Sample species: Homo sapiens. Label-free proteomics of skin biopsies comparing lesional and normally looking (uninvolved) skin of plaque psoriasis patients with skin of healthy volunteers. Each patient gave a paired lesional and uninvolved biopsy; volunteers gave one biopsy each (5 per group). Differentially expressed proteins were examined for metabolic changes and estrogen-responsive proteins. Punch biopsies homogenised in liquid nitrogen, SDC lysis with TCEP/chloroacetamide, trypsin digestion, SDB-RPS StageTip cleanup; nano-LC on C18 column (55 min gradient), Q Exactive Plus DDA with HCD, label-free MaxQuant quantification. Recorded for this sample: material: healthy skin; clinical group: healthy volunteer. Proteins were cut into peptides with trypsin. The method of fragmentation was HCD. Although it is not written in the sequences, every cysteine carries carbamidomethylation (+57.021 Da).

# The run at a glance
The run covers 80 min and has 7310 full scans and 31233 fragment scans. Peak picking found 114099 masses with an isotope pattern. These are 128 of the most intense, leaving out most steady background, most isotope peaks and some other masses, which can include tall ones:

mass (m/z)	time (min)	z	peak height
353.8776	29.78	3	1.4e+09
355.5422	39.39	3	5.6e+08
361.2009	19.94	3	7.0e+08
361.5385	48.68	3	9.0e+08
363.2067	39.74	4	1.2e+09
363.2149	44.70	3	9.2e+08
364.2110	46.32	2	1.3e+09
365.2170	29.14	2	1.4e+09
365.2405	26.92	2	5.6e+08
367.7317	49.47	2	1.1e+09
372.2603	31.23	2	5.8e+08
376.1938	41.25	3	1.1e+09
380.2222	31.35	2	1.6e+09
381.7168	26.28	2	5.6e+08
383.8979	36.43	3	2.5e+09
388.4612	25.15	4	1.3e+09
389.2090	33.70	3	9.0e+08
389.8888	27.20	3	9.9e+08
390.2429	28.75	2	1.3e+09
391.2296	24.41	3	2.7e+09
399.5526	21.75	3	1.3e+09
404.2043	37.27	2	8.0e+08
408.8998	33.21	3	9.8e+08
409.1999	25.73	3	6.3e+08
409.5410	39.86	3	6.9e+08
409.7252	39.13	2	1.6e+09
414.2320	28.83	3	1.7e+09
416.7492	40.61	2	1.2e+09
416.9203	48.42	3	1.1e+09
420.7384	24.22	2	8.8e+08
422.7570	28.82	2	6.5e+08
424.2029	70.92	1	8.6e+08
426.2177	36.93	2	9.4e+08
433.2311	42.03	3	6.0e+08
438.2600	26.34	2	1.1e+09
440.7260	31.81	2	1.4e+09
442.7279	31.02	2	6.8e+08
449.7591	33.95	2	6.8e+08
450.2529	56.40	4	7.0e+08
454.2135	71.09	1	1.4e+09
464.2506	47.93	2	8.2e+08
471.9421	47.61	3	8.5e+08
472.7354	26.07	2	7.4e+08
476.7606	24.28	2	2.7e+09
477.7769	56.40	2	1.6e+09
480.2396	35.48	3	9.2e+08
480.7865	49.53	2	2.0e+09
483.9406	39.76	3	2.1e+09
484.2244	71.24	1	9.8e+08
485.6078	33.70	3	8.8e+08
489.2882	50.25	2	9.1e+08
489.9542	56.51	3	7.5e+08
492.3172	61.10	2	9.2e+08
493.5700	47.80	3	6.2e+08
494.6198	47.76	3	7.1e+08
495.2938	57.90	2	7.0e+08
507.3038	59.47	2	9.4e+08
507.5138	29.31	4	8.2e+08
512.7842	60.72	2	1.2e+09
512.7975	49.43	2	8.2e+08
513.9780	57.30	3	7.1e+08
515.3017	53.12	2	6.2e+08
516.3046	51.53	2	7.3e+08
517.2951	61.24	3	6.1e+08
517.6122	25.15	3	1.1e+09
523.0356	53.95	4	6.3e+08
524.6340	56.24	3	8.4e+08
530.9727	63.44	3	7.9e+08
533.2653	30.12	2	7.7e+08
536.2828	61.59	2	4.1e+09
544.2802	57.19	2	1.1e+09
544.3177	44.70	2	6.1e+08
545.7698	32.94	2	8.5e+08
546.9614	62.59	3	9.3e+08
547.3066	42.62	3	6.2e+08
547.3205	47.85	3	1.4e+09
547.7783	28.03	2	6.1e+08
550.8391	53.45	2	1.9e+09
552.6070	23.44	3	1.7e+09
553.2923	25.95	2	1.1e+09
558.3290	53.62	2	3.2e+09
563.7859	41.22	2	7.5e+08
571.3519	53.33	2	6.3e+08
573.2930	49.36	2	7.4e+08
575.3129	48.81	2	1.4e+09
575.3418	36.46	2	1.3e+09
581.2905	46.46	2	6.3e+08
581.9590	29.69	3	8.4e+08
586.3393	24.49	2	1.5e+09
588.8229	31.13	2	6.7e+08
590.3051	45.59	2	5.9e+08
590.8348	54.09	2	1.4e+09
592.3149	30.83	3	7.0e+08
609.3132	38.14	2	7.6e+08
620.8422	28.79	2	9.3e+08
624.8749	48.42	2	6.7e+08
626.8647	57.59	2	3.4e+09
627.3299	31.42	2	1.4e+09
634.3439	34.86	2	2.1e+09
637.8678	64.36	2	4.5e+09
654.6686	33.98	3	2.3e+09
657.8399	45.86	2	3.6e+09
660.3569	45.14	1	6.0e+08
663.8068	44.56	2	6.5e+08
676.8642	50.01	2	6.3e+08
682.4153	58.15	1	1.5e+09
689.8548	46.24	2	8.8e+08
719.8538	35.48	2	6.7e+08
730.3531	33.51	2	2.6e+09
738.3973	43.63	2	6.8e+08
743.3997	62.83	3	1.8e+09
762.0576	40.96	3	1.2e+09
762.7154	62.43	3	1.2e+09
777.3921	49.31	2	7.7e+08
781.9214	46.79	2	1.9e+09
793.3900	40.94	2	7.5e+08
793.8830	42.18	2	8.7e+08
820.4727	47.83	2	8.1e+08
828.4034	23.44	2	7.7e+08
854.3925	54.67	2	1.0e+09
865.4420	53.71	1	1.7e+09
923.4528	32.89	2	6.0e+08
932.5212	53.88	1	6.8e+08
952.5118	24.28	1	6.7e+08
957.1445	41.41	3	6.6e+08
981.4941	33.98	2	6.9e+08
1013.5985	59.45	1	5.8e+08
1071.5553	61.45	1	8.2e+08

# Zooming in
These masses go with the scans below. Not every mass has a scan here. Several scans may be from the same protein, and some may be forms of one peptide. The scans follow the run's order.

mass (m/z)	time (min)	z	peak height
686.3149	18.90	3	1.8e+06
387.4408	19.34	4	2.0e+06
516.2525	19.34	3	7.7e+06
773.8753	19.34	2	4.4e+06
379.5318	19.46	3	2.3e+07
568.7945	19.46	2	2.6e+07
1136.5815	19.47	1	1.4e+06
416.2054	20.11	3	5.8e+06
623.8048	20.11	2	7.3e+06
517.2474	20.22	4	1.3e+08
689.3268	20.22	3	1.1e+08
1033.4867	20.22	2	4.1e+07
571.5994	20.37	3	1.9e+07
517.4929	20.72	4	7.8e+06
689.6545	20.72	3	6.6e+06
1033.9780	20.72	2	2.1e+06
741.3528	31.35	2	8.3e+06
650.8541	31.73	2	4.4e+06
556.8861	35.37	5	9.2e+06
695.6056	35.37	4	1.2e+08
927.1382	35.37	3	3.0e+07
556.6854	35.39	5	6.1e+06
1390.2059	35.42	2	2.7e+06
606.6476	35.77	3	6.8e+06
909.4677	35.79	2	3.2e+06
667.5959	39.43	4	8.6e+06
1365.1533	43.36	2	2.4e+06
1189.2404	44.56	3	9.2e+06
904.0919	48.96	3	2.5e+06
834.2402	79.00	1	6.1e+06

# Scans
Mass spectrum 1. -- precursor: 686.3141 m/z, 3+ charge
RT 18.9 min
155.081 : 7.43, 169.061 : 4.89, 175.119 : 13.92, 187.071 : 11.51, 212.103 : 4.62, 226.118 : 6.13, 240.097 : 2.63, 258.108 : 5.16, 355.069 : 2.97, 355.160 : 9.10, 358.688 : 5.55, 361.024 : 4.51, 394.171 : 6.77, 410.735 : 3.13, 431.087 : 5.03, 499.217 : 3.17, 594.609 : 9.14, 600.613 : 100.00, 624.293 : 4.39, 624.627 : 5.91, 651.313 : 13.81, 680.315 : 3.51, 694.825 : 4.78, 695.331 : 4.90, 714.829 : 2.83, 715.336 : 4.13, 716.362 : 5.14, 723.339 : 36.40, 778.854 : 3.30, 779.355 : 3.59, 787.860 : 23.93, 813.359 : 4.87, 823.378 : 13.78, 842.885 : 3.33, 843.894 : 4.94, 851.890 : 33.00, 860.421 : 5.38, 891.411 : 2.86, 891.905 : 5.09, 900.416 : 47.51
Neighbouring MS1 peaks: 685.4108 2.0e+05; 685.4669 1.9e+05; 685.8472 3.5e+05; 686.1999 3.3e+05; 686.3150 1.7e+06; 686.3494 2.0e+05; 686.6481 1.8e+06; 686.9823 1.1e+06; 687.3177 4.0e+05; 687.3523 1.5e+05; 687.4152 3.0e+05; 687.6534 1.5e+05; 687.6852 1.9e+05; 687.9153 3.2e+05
Interpretation: EGAPGAEGSP[Oxidation]GRDGSP[Oxidation]GAKGDR
Chance of being right: 70%
From: Collagen alpha-1(I) chain (COL1A1, P02452), if the peptide is right
Fragment assignments:
155.081 → int PG
169.061 → b2-H2O
175.119 → y1
187.071 → b2
226.118 → int GAP
240.097 → b3-H2O
258.108 → b3
355.160 → b4
358.688 → y7 2+
394.171 → b5-H2O
499.217 → int PGAEGS
600.613 → y19 3+
624.293 → y20 3+
624.627 → y20 3+ isotope
651.313 → y13 2+
680.315 → precursor-H2O 3+
694.825 → y14 2+
695.331 → y14 2+ isotope
714.829 → y15-NH3 2+
715.336 → y15-NH3 2+ isotope
716.362 → y7
723.339 → y15 2+
778.854 → y16-H2O 2+
779.355 → y16-H2O 2+ isotope
787.860 → y16 2+
823.378 → y17 2+
842.885 → y18-H2O 2+
851.890 → y18 2+
860.421 → y9
891.411 → y19-H2O 2+
891.905 → y19-NH3 2+
900.416 → y19 2+

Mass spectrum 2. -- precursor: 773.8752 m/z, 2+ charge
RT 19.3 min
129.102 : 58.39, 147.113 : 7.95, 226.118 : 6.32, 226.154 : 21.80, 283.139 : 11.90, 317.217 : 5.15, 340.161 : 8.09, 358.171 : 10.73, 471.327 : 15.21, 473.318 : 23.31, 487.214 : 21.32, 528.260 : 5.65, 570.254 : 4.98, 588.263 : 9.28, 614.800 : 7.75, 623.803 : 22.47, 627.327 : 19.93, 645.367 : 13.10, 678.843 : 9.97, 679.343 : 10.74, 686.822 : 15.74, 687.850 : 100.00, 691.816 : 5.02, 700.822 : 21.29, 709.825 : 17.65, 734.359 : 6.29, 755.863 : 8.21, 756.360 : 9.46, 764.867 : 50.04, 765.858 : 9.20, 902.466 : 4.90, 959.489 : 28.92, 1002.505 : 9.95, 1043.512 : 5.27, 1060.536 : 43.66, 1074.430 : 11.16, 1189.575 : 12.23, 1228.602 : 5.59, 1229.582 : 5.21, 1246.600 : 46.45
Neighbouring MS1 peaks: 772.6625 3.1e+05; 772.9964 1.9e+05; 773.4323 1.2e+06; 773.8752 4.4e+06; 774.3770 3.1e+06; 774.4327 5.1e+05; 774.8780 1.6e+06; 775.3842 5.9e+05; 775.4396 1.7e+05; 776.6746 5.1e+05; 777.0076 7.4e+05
Interpretation: GDKGETGEQGDRGIK
Chance of being right: 99%
From: Collagen alpha-1(I) chain (COL1A1, P02452)
Fragment assignments:
129.102 → y1-H2O
147.113 → y1
283.139 → b3-H2O
317.217 → y3
340.161 → b4-H2O
358.171 → b4
473.318 → y4
487.214 → b5
570.254 → b6-H2O
588.263 → b6
614.800 → y12-H2O 2+
623.803 → y12 2+
645.367 → y6
678.843 → y13-H2O 2+
679.343 → y13-NH3 2+
687.850 → y13 2+
691.816 → b14-H2O 2+
700.822 → b14 2+
764.867 → precursor-H2O 2+
902.466 → y8
959.489 → y9
1043.512 → y10-NH3
1060.536 → y10
1074.430 → b11
1189.575 → y11
1229.582 → y12-NH3
1246.600 → y12

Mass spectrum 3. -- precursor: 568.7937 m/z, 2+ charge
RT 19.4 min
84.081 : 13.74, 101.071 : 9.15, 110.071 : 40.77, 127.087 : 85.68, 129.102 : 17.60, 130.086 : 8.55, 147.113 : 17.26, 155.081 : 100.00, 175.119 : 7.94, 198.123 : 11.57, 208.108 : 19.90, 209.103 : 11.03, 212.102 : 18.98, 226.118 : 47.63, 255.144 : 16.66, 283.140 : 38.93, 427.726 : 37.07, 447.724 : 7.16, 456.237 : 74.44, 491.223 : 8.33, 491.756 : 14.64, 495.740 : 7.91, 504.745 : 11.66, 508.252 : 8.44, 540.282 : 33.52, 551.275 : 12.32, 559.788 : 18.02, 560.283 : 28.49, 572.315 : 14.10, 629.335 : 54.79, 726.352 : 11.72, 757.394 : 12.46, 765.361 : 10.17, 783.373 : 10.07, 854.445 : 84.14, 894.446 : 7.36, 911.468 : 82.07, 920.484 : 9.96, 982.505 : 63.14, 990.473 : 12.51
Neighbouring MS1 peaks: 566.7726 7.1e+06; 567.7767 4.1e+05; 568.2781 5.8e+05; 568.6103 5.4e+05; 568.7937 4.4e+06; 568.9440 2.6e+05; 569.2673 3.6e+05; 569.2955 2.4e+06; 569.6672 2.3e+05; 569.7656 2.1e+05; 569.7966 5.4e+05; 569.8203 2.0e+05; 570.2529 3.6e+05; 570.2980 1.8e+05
Interpretation: GPAGPQGPRGDK
Chance of being right: 99%
From: Collagen alpha-1(I) chain (COL1A1, P02452)
Fragment assignments:
84.081 → immonium K-NH3
101.071 → immonium Q
127.087 → a2
129.102 → y1-H2O
130.086 → y1-NH3
147.113 → y1
155.081 → b2
198.123 → a3
208.108 → b3-H2O
226.118 → b3
255.144 → a4
283.140 → b4
427.726 → y8 2+
447.724 → y9-NH3 2+
456.237 → y9 2+
491.223 → b6-NH3
491.756 → y10 2+
495.740 → b11 2+
508.252 → b6
540.282 → y11 2+
559.788 → precursor-H2O 2+
560.283 → precursor-NH3 2+
572.315 → y5
629.335 → y6
757.394 → y7
854.445 → y8
894.446 → y9-NH3
911.468 → y9
982.505 → y10
990.473 → b11

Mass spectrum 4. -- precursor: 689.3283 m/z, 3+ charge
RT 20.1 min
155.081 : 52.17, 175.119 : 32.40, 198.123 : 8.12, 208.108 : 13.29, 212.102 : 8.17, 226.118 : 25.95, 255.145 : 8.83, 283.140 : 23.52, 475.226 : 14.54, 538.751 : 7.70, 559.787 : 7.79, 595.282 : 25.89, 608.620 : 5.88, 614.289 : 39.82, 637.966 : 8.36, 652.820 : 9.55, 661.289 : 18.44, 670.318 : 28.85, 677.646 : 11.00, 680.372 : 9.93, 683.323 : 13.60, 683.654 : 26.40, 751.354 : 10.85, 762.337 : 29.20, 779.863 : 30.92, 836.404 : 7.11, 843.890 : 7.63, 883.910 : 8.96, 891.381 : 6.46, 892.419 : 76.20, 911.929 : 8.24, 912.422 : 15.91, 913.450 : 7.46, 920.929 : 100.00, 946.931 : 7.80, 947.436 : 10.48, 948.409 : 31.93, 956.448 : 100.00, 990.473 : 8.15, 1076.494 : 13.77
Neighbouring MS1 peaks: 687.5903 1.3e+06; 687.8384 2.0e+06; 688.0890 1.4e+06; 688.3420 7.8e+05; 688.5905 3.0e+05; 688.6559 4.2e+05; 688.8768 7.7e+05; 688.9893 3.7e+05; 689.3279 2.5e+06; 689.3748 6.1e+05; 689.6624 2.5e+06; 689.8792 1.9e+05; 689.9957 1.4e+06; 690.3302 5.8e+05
Relative to scan 3, the neutral mass is about 929.39 Da heavier. Recurring here: scan 3's b2, b3, b4 and b11. Shifted by that mass, divided by the ion's charge: that scan's y1 to 1076.494 (y10 here), y8 2+ to 892.419 (y17 2+ here), y9 2+ to 920.929 (y18 2+ here), y10 2+ to 956.448 (y19 2+ here).
Interpretation: GPAGPQGPRGDKGETGEQGDR
Chance of being right: 99%
From: Collagen alpha-1(I) chain (COL1A1, P02452)
Fragment assignments:
155.081 → b2
175.119 → y1
198.123 → a3
208.108 → b3-H2O
226.118 → b3
255.145 → a4
283.140 → b4
475.226 → y4
538.751 → y10 2+
559.787 → b12 2+
614.289 → y18 3+
637.966 → y19 3+
652.820 → b14 2+
661.289 → y6
670.318 → y20 3+
683.323 → precursor-H2O 3+
683.654 → precursor-NH3 3+
751.354 → y14 2+
762.337 → y7
779.863 → y15 2+
843.890 → y16 2+
883.910 → y17-NH3 2+
891.381 → y8
892.419 → y17 2+
911.929 → y18-H2O 2+
912.422 → y18-NH3 2+
920.929 → y18 2+
947.436 → y19-H2O 2+
948.409 → y9
956.448 → y19 2+
990.473 → b11
1076.494 → y10

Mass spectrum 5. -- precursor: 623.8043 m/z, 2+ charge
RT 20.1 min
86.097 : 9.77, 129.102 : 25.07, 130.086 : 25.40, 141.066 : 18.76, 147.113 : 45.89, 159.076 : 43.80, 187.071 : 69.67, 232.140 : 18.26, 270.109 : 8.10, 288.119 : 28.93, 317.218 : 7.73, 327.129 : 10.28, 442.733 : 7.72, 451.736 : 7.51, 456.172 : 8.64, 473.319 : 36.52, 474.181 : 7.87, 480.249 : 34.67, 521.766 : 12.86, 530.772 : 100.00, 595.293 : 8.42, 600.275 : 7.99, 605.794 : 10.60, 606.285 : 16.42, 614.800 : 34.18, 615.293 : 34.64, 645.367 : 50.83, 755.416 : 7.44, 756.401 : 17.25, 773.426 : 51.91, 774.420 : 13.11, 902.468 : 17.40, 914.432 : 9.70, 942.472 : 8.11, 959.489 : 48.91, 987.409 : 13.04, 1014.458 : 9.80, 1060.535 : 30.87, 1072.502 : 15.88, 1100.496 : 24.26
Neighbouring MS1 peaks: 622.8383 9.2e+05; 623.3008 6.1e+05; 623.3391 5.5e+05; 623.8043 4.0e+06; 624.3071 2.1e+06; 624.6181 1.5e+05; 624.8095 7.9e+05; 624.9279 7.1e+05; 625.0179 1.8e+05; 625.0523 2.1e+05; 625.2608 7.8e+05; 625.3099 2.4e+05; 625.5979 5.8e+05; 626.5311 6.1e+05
Relative to scan 2, the neutral mass is about 300.14 Da lighter. Recurring here: scan 2's y1, y3, y4, y6, y8, y9 and y10. Moved by the same mass: scan 2's b5 to 187.071 (b2 here), b6 to 288.119 (b3 here).
Interpretation: GETGEQGDRGIK
Chance of being right: 99%
From: Collagen alpha-1(I) chain (COL1A1, P02452)
Fragment assignments:
86.097 → immonium L/I
129.102 → y1-H2O
130.086 → y1-NH3
147.113 → y1
159.076 → a2
187.071 → b2
270.109 → b3-H2O
288.119 → b3
317.218 → y3
327.129 → b4-H2O
442.733 → y8-H2O 2+
451.736 → y8 2+
456.172 → b5-H2O
473.319 → y4
474.181 → b5
480.249 → y9 2+
521.766 → y10-H2O 2+
530.772 → y10 2+
595.293 → y11 2+
614.800 → precursor-H2O 2+
615.293 → precursor-NH3 2+
645.367 → y6
755.416 → y7-H2O
756.401 → y7-NH3
773.426 → y7
902.468 → y8
959.489 → y9
987.409 → b10
1060.535 → y10
1072.502 → a11
1100.496 → b11

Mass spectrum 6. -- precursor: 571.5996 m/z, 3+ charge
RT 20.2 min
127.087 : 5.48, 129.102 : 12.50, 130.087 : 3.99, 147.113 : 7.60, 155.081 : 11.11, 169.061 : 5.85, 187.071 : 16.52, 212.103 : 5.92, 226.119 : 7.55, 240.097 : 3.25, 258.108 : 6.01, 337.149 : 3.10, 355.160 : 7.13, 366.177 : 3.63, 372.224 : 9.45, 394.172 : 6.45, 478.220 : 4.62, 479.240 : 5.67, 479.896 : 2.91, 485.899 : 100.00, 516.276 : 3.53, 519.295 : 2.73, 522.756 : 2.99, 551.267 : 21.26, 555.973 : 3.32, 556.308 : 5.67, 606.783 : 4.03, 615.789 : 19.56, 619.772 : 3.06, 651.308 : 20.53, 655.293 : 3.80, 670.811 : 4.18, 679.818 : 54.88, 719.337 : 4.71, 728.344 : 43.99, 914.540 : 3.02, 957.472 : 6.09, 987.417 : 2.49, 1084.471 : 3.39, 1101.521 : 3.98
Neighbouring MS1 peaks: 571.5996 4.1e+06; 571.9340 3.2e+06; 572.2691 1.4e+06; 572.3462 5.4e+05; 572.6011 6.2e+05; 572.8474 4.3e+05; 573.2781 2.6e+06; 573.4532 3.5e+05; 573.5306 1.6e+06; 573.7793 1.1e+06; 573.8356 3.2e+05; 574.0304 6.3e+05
Interpretation: EGAPGAEGSP[Oxidation]GRDGSPGAK
Chance of being right: 70%
From: Collagen alpha-1(I) chain (COL1A1, P02452), if the peptide is right
Fragment assignments:
127.087 → int PG-CO
129.102 → y1-H2O
130.087 → y1-NH3
147.113 → y1
155.081 → int PG
169.061 → b2-H2O
187.071 → b2
226.119 → int GAP
240.097 → b3-H2O
258.108 → b3
337.149 → b4-H2O
355.160 → b4
372.224 → y4
394.172 → b5-H2O
479.240 → y10 2+
485.899 → y16 3+
516.276 → y6
522.756 → y11 2+
551.267 → y12 2+
606.783 → y13-H2O 2+
615.789 → y13 2+
651.308 → y14 2+
670.811 → y15-H2O 2+
679.818 → y15 2+
719.337 → y16-H2O 2+
728.344 → y16 2+
957.472 → y10
1101.521 → y12

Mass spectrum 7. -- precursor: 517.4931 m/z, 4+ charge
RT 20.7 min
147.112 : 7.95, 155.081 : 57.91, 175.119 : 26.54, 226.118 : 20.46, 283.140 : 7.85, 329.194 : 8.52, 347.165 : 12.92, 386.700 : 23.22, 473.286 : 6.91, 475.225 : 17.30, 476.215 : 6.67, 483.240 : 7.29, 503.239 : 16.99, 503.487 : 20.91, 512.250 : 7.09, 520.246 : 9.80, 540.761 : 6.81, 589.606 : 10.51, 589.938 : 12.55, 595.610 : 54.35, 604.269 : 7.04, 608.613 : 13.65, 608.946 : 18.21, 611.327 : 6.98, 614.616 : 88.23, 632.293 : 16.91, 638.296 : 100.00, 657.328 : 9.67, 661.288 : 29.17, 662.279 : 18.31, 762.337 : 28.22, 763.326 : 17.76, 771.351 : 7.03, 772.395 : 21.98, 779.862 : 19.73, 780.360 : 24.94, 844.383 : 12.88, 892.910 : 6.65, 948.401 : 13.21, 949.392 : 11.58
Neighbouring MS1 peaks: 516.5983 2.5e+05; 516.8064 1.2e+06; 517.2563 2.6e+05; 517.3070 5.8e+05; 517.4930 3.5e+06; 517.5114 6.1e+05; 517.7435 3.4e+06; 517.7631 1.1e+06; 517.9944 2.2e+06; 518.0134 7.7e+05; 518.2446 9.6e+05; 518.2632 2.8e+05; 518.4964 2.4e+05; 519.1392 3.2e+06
Against scan 4, this peptide measures about 0.98 Da heavier. Shared peaks include scan 4's b3, b4, y1, y4, y6, y7, y9 and y15 2+. Moved by the same mass, divided by the ion's charge: scan 4's y16 2+ to 844.383, y17 2+ to 892.910, y18 3+ to 614.616, y19 3+ to 638.296.
Interpretation: GPAGPQ[Deamidated]GPRGDKGETGEQGDR
Chance of being right: 85%
Also possible: GPAGPQGPR[Deamidated]GDKGETGEQGDR, probability 5%
Localization is not certain.
From: Collagen alpha-1(I) chain (COL1A1, P02452)
Fragment assignments for the first candidate:
155.081 → b2
175.119 → y1
226.118 → b3
283.140 → b4
347.165 → y3
475.225 → y4
503.239 → y20 4+
503.487 → y20 4+ isotope
520.246 → y15 3+
595.610 → y17 3+
604.269 → y5
611.327 → int PRGDKG
614.616 → y18 3+
638.296 → y19 3+
661.288 → y6
762.337 → y7
771.351 → y15-NH3 2+
779.862 → y15 2+
780.360 → y15 2+ isotope
844.383 → y16 2+
892.910 → y17 2+
948.401 → y9

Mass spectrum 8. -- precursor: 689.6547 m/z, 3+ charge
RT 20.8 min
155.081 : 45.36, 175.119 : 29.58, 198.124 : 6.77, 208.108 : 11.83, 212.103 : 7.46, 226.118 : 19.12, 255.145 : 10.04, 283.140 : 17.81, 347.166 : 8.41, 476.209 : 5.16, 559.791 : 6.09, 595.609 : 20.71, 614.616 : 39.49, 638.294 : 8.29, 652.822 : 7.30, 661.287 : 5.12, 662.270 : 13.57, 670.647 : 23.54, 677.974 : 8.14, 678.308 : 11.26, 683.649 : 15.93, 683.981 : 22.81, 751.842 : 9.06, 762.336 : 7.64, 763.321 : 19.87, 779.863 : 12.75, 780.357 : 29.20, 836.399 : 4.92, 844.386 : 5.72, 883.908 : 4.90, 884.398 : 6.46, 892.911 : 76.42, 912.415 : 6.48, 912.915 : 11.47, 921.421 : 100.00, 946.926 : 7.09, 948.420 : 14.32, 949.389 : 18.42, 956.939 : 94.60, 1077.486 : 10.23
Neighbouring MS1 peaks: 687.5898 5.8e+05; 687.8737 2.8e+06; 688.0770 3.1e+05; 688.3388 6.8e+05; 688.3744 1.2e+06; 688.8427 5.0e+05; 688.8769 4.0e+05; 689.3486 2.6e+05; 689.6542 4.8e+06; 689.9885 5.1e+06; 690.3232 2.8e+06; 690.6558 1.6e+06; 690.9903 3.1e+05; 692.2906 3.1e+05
Same neutral mass as scan 7, at another charge and at about the same time. A modification may sit on another residue here, which would move the fragments between the two sites. Shared peaks include that scan's b3, b4, y1, y3, y16 2+, y17 2+, y18 3+ and y19 3+.
Interpretation: GPAGPQGPRGDKGETGEQ[Deamidated]GDR
Chance of being right: 98%
From: Collagen alpha-1(I) chain (COL1A1, P02452)
Fragment assignments:
155.081 → b2
175.119 → y1
198.124 → a3
208.108 → b3-H2O
226.118 → b3
255.145 → a4
283.140 → b4
347.166 → y3
476.209 → y4
559.791 → b12 2+
614.616 → y18 3+
638.294 → y19 3+
652.822 → b14 2+
662.270 → y6
670.647 → y20 3+
683.649 → precursor-H2O 3+
683.981 → precursor-NH3 3+
751.842 → y14 2+
763.321 → y7
780.357 → y15 2+
844.386 → y16 2+
883.908 → y17-H2O 2+
884.398 → y17-NH3 2+
892.911 → y17 2+
912.415 → y18-H2O 2+
912.915 → y18-NH3 2+
921.421 → y18 2+
946.926 → b20 2+
948.420 → y19-NH3 2+
949.389 → y9
956.939 → y19 2+
1077.486 → y10

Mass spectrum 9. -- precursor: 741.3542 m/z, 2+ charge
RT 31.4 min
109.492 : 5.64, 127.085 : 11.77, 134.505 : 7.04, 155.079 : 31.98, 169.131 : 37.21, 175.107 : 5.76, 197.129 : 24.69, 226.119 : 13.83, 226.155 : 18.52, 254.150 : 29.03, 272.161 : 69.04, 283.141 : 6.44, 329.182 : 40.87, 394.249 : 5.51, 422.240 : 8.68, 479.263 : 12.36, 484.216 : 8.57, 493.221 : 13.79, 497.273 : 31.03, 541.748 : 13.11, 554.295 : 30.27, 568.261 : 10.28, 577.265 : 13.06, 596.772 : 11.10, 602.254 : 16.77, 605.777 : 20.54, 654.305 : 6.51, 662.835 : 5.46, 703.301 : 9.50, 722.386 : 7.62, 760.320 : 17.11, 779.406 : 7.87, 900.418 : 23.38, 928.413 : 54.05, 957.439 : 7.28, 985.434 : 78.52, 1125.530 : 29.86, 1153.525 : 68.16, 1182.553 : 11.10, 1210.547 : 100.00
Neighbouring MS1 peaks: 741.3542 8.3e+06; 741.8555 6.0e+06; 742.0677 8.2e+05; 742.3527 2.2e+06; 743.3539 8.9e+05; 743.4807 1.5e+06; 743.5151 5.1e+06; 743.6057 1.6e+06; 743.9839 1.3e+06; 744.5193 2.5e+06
Interpretation: SGDRGETGPAGPAGPVG
Chance of being right: 99%
From: Collagen alpha-1(I) chain (COL1A1, P02452)
Fragment assignments:
175.107 → y2
197.129 → int PV
226.119 → int GPA
254.150 → y3-H2O
272.161 → y3
283.141 → int GPAG
329.182 → y4
422.240 → int PAGPV
484.216 → b11-H2O 2+
493.221 → b11 2+
497.273 → y6
541.748 → b12 2+
554.295 → y7
568.261 → b13-H2O 2+
577.265 → b13 2+
596.772 → b14-H2O 2+
602.254 → b6
605.777 → b14 2+
654.305 → b15 2+
703.301 → b7
722.386 → y9
760.320 → b8
779.406 → y10
900.418 → a10
928.413 → b10
957.439 → a11
985.434 → b11
1125.530 → a13
1153.525 → b13
1182.553 → a14
1210.547 → b14

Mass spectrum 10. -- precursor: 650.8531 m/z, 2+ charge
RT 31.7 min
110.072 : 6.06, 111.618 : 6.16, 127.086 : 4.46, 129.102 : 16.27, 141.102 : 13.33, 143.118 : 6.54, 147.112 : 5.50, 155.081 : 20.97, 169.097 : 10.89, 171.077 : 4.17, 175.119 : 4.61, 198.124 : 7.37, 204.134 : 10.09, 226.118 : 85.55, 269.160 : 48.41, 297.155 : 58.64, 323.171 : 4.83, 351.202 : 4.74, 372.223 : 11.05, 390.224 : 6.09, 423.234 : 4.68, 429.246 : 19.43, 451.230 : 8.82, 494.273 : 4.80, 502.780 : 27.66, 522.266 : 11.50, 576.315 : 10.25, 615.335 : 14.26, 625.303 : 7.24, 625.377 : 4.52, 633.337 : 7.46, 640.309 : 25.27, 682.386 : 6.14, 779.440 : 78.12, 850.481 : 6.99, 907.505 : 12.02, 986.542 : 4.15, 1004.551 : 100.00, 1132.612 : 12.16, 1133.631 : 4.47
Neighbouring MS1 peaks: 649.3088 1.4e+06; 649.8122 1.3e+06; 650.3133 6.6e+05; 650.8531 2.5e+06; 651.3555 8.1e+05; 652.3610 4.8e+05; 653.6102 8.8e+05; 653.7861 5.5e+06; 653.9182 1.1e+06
Interpretation: APGAPGAPGPVGPAGK
Chance of being right: 99%
From: Collagen alpha-1(I) chain (COL1A1, P02452)
Fragment assignments:
127.086 → int PG-CO
129.102 → y1-H2O
141.102 → a2
147.112 → y1
155.081 → int PG
169.097 → b2
198.124 → a3
204.134 → y2
226.118 → b3
269.160 → a4
297.155 → b4
323.171 → int PGAP
351.202 → int PGPV
372.223 → y4
390.224 → y9 2+
423.234 → a6
429.246 → y5
451.230 → b6
494.273 → a7
502.780 → y12 2+
522.266 → b7
615.335 → y15 2+
682.386 → y8
779.440 → y9
850.481 → y10
907.505 → y11
1004.551 → y12
1132.612 → y14

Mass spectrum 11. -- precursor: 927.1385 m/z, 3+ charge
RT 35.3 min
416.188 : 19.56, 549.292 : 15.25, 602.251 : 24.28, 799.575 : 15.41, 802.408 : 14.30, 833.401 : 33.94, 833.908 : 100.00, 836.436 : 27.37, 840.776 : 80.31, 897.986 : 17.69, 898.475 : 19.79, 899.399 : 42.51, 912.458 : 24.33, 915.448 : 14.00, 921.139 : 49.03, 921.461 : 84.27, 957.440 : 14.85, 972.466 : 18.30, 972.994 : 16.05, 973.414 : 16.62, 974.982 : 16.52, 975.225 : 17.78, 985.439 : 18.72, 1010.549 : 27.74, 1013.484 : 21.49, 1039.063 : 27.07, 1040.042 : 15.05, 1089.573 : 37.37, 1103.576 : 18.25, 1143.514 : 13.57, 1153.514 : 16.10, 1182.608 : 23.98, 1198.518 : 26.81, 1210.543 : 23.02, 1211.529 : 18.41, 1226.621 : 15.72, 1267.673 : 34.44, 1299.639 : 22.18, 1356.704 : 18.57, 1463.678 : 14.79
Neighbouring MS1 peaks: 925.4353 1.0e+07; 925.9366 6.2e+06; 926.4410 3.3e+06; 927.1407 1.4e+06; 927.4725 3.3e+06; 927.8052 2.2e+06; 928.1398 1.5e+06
Compared with scan 9, this peptide measures about 1297.70 Da heavier. Shared peaks include that scan's b6, b11, b13 and b14.
Interpretation: SGDRGETGPAGPAGPVGPVGARGPAGPQGPR
Chance of being right: 90%
From: Collagen alpha-1(I) chain (COL1A1, P02452)
Fragment assignments:
416.188 → b4
602.251 → b6
836.436 → y9
840.776 → y28 3+
897.986 → y20 2+
921.139 → precursor-H2O 3+
921.461 → precursor-NH3 3+
957.440 → a11
985.439 → b11
1010.549 → y23 2+
1039.063 → y24 2+
1089.573 → y25 2+
1103.576 → y12-NH3
1153.514 → b13
1182.608 → y27 2+
1210.543 → b14
1356.704 → y15-NH3
1463.678 → b17

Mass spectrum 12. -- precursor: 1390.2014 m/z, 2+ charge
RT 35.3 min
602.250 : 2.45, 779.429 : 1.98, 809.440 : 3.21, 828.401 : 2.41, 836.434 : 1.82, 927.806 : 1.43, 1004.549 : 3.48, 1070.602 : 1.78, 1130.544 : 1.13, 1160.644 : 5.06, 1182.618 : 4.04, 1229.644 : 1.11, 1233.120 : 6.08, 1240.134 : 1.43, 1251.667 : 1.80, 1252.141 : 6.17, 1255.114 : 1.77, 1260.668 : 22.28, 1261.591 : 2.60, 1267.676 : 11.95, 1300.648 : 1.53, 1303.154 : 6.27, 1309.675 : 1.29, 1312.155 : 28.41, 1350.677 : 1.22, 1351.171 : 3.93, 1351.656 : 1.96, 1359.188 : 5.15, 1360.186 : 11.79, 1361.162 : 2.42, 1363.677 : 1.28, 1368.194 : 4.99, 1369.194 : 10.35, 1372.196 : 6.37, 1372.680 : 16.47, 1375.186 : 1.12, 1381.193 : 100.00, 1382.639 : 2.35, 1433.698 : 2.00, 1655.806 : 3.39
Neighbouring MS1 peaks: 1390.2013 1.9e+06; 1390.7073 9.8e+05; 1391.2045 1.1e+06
Same neutral mass as scan 11, at another charge and at about the same time. Shared peaks include that scan's b6, y9 and y27 2+.
Interpretation: SGDRGETGPAGPAGPVGPVGARGPAGPQGPR
Chance of being right: 60%
From: Collagen alpha-1(I) chain (COL1A1, P02452), if the peptide is right
Fragment assignments:
602.250 → b6
779.429 → y8
836.434 → y9
1182.618 → y27 2+
1251.667 → y28-H2O 2+
1252.141 → y28-NH3 2+
1260.668 → y28 2+
1303.154 → b30 2+
1309.675 → y29-NH3 2+
1381.193 → precursor-H2O 2+

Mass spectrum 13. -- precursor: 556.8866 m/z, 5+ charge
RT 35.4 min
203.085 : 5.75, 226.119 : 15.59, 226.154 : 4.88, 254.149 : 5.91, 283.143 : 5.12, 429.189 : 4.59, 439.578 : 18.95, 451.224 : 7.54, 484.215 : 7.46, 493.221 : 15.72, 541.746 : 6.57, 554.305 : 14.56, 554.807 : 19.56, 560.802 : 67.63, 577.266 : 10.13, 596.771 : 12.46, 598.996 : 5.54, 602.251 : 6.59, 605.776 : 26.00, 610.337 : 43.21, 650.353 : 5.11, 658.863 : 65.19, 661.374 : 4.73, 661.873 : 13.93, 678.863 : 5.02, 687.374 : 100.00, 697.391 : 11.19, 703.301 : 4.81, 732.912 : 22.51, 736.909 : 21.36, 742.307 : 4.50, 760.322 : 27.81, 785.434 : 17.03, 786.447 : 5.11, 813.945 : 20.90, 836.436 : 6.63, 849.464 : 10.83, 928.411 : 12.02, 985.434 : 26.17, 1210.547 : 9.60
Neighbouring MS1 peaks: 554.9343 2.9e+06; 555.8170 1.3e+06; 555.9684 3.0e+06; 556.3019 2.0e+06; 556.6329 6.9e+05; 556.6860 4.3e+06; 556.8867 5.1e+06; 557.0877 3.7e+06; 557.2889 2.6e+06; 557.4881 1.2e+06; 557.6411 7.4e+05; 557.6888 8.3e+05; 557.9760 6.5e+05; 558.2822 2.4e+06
Interpretation: SGDRGETGPAGPAGPVGPVGARGPAGPQGPR isolated at M+1
Chance of being right: 99%
From: Collagen alpha-1(I) chain (COL1A1, P02452)
Fragment assignments:
226.119 → int PQ
254.149 → int GPV
429.189 → b9 2+
439.578 → y14 3+
484.215 → b11-H2O 2+
493.221 → b11 2+
541.746 → b12 2+
554.305 → y5
560.802 → y12 2+
577.266 → b13 2+
596.771 → b14-H2O 2+
598.996 → y20 3+
602.251 → b6
605.776 → b14 2+
610.337 → y13 2+
650.353 → y14-NH3 2+
658.863 → y14 2+
678.863 → y15-NH3 2+
687.374 → y15 2+
703.301 → b7
736.909 → y16 2+
742.307 → b8-H2O
760.322 → b8
785.434 → y17 2+
813.945 → y18 2+
836.436 → y9
849.464 → y19 2+
928.411 → b10
985.434 → b11
1210.547 → b14

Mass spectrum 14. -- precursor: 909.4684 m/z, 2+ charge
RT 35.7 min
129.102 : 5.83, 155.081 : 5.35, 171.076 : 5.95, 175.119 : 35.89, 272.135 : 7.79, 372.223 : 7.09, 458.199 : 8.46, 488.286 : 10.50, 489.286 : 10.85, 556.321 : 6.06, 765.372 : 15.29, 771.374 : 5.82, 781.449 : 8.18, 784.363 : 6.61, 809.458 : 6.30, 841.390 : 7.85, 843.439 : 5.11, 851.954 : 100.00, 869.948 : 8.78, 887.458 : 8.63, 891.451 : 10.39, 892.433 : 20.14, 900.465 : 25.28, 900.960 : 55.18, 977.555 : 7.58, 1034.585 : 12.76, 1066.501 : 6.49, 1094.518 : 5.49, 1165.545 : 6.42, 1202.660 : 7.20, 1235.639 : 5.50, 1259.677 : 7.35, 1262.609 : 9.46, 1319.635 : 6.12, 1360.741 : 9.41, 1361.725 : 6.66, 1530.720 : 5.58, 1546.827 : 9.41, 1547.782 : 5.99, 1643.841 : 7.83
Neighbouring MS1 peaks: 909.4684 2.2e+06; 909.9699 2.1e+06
Interpretation: DRGETGPAGPAGPVGPVGAR
Chance of being right: 99%
From: Collagen alpha-1(I) chain (COL1A1, P02452)
Fragment assignments:
155.081 → int GP
175.119 → y1
272.135 → b2
458.199 → b4
489.286 → y11 2+
556.321 → y6
784.363 → b8
809.458 → y9
841.390 → b9
843.439 → y19-NH3 2+
851.954 → y19 2+
900.465 → precursor-H2O 2+
900.960 → precursor-NH3 2+
977.555 → y11
1034.585 → y12
1066.501 → b12
1202.660 → y14
1259.677 → y15
1262.609 → b14
1319.635 → b15
1360.741 → y16
1546.827 → y18
1643.841 → b19

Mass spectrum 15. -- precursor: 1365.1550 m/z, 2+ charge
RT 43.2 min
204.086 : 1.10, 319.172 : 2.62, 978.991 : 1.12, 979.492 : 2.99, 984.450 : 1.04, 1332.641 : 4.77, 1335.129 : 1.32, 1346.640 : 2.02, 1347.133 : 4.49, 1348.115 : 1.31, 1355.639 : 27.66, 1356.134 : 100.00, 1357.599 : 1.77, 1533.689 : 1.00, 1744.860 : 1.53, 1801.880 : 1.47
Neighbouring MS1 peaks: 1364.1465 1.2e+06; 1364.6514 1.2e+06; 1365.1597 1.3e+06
Interpretation: QGPSGASGERGPPGPMGPP[Oxidation]GLAGPPGESGR isolated at M+2
Chance of being right: 20%
Also possible: QGPSGASGERGPPGPMGPPGLAGPP[Oxidation]GESGR isolated at M+2, probability 15%; QGPSGASGERGPP[Oxidation]GPMGPPGLAGPPGESGR isolated at M+2, probability 15%
Localization is not certain.
From: Collagen alpha-1(I) chain (COL1A1, P02452), if the peptide is right
Fragment assignments for the first candidate:
319.172 → y3
978.991 → y21 2+
979.492 → y11-H2O
984.450 → b11
1332.641 → b15
1355.639 → precursor-NH3 2+
1356.134 → precursor-NH3 2+ isotope

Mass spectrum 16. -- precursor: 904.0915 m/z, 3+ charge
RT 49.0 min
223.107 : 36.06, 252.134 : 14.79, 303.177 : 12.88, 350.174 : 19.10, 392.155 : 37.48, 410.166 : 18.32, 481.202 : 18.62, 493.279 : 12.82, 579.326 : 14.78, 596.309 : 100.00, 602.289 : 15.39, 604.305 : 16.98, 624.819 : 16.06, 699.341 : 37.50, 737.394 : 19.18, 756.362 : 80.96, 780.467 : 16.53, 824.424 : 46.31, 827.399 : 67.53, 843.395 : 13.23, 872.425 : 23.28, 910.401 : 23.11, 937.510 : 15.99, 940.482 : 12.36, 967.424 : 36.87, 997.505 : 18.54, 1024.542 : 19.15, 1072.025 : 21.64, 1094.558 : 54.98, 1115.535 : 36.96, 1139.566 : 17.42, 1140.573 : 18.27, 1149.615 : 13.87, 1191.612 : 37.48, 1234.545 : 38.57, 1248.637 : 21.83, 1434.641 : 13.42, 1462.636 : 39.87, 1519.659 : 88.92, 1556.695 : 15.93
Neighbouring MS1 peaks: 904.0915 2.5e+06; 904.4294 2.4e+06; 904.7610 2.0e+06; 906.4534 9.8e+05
Interpretation: [Gln->pyro-Glu]-QGPSGASGERGPP[Oxidation]GPMGPPGLAGPPGESGR
Chance of being right: 55%
Also possible: [Gln->pyro-Glu]-QGPSGASGERGPPGPM[Oxidation]GPPGLAGPPGESGR, probability 35%
Localization is not certain.
From: Collagen alpha-1(I) chain (COL1A1, P02452)
Fragment assignments for the first candidate:
252.134 → int GPP
350.174 → y7 2+
392.155 → b5-H2O
410.166 → b5
481.202 → b6
493.279 → int PPGLAG
596.309 → y13 2+
602.289 → y6
624.819 → y14 2+
699.341 → y7
756.362 → y8
827.399 → y9
872.425 → y19 2+
910.401 → b10
940.482 → y10
967.424 → b11
997.505 → y11
1072.025 → y23 2+
1094.558 → y12
1115.535 → y24 2+
1191.612 → y13
1234.545 → b14
1248.637 → y14
1434.641 → a16
1462.636 → b16
1519.659 → b17

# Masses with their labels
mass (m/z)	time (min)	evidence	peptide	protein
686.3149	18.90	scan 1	EGAPGAEGSP[Oxidation]GRDGSP[Oxidation]GAKGDR (uncertain)	COL1A1, if the peptide is right
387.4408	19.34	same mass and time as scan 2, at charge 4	GDKGETGEQGDRGIK	COL1A1
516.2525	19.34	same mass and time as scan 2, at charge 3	GDKGETGEQGDRGIK	COL1A1
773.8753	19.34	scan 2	GDKGETGEQGDRGIK	COL1A1
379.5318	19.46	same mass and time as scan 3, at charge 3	GPAGPQGPRGDK	COL1A1
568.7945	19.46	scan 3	GPAGPQGPRGDK	COL1A1
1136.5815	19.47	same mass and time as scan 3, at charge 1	GPAGPQGPRGDK	COL1A1
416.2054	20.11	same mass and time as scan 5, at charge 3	GETGEQGDRGIK	COL1A1
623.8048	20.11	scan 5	GETGEQGDRGIK	COL1A1
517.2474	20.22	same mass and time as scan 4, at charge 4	GPAGPQGPRGDKGETGEQGDR	COL1A1
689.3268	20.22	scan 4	GPAGPQGPRGDKGETGEQGDR	COL1A1
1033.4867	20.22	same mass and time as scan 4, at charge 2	GPAGPQGPRGDKGETGEQGDR	COL1A1
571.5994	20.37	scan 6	EGAPGAEGSP[Oxidation]GRDGSPGAK (uncertain)	COL1A1, if the peptide is right
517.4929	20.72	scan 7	GPAGPQ[Deamidated]GPRGDKGETGEQGDR (site uncertain)	COL1A1
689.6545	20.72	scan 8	GPAGPQGPRGDKGETGEQ[Deamidated]GDR	COL1A1
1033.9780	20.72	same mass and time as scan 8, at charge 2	GPAGPQGPRGDKGETGEQ[Deamidated]GDR	COL1A1
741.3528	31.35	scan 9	SGDRGETGPAGPAGPVG	COL1A1
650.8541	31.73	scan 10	APGAPGAPGPVGPAGK	COL1A1
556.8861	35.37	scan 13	SGDRGETGPAGPAGPVGPVGARGPAGPQGPR isolated at M+1	COL1A1
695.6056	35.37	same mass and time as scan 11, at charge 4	SGDRGETGPAGPAGPVGPVGARGPAGPQGPR	COL1A1
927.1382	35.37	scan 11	SGDRGETGPAGPAGPVGPVGARGPAGPQGPR	COL1A1
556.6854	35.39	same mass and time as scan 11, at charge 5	SGDRGETGPAGPAGPVGPVGARGPAGPQGPR	COL1A1
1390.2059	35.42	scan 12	SGDRGETGPAGPAGPVGPVGARGPAGPQGPR (uncertain)	COL1A1, if the peptide is right
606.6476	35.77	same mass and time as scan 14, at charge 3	DRGETGPAGPAGPVGPVGAR	COL1A1
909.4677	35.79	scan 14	DRGETGPAGPAGPVGPVGAR	COL1A1
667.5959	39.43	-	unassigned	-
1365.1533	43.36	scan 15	QGPSGASGERGPPGPMGPP[Oxidation]GLAGPPGESGR isolated at M+2 (only a guess)	COL1A1, if the peptide is right
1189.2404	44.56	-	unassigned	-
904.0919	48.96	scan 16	[Gln->pyro-Glu]-QGPSGASGERGPP[Oxidation]GPMGPPGLAGPPGESGR (site uncertain)	COL1A1
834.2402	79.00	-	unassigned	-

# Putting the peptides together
- Scans 2, 3, 4, 5, 7, 8, 9, 10, 11, 13, 14 and 16: 9 peptides of Collagen alpha-1(I) chain (COL1A1, P02452). These scans cover residues 985-1014 and 1047-1108 of its 1464 residues. Scans 1, 6, 12 and 15 may belong here too.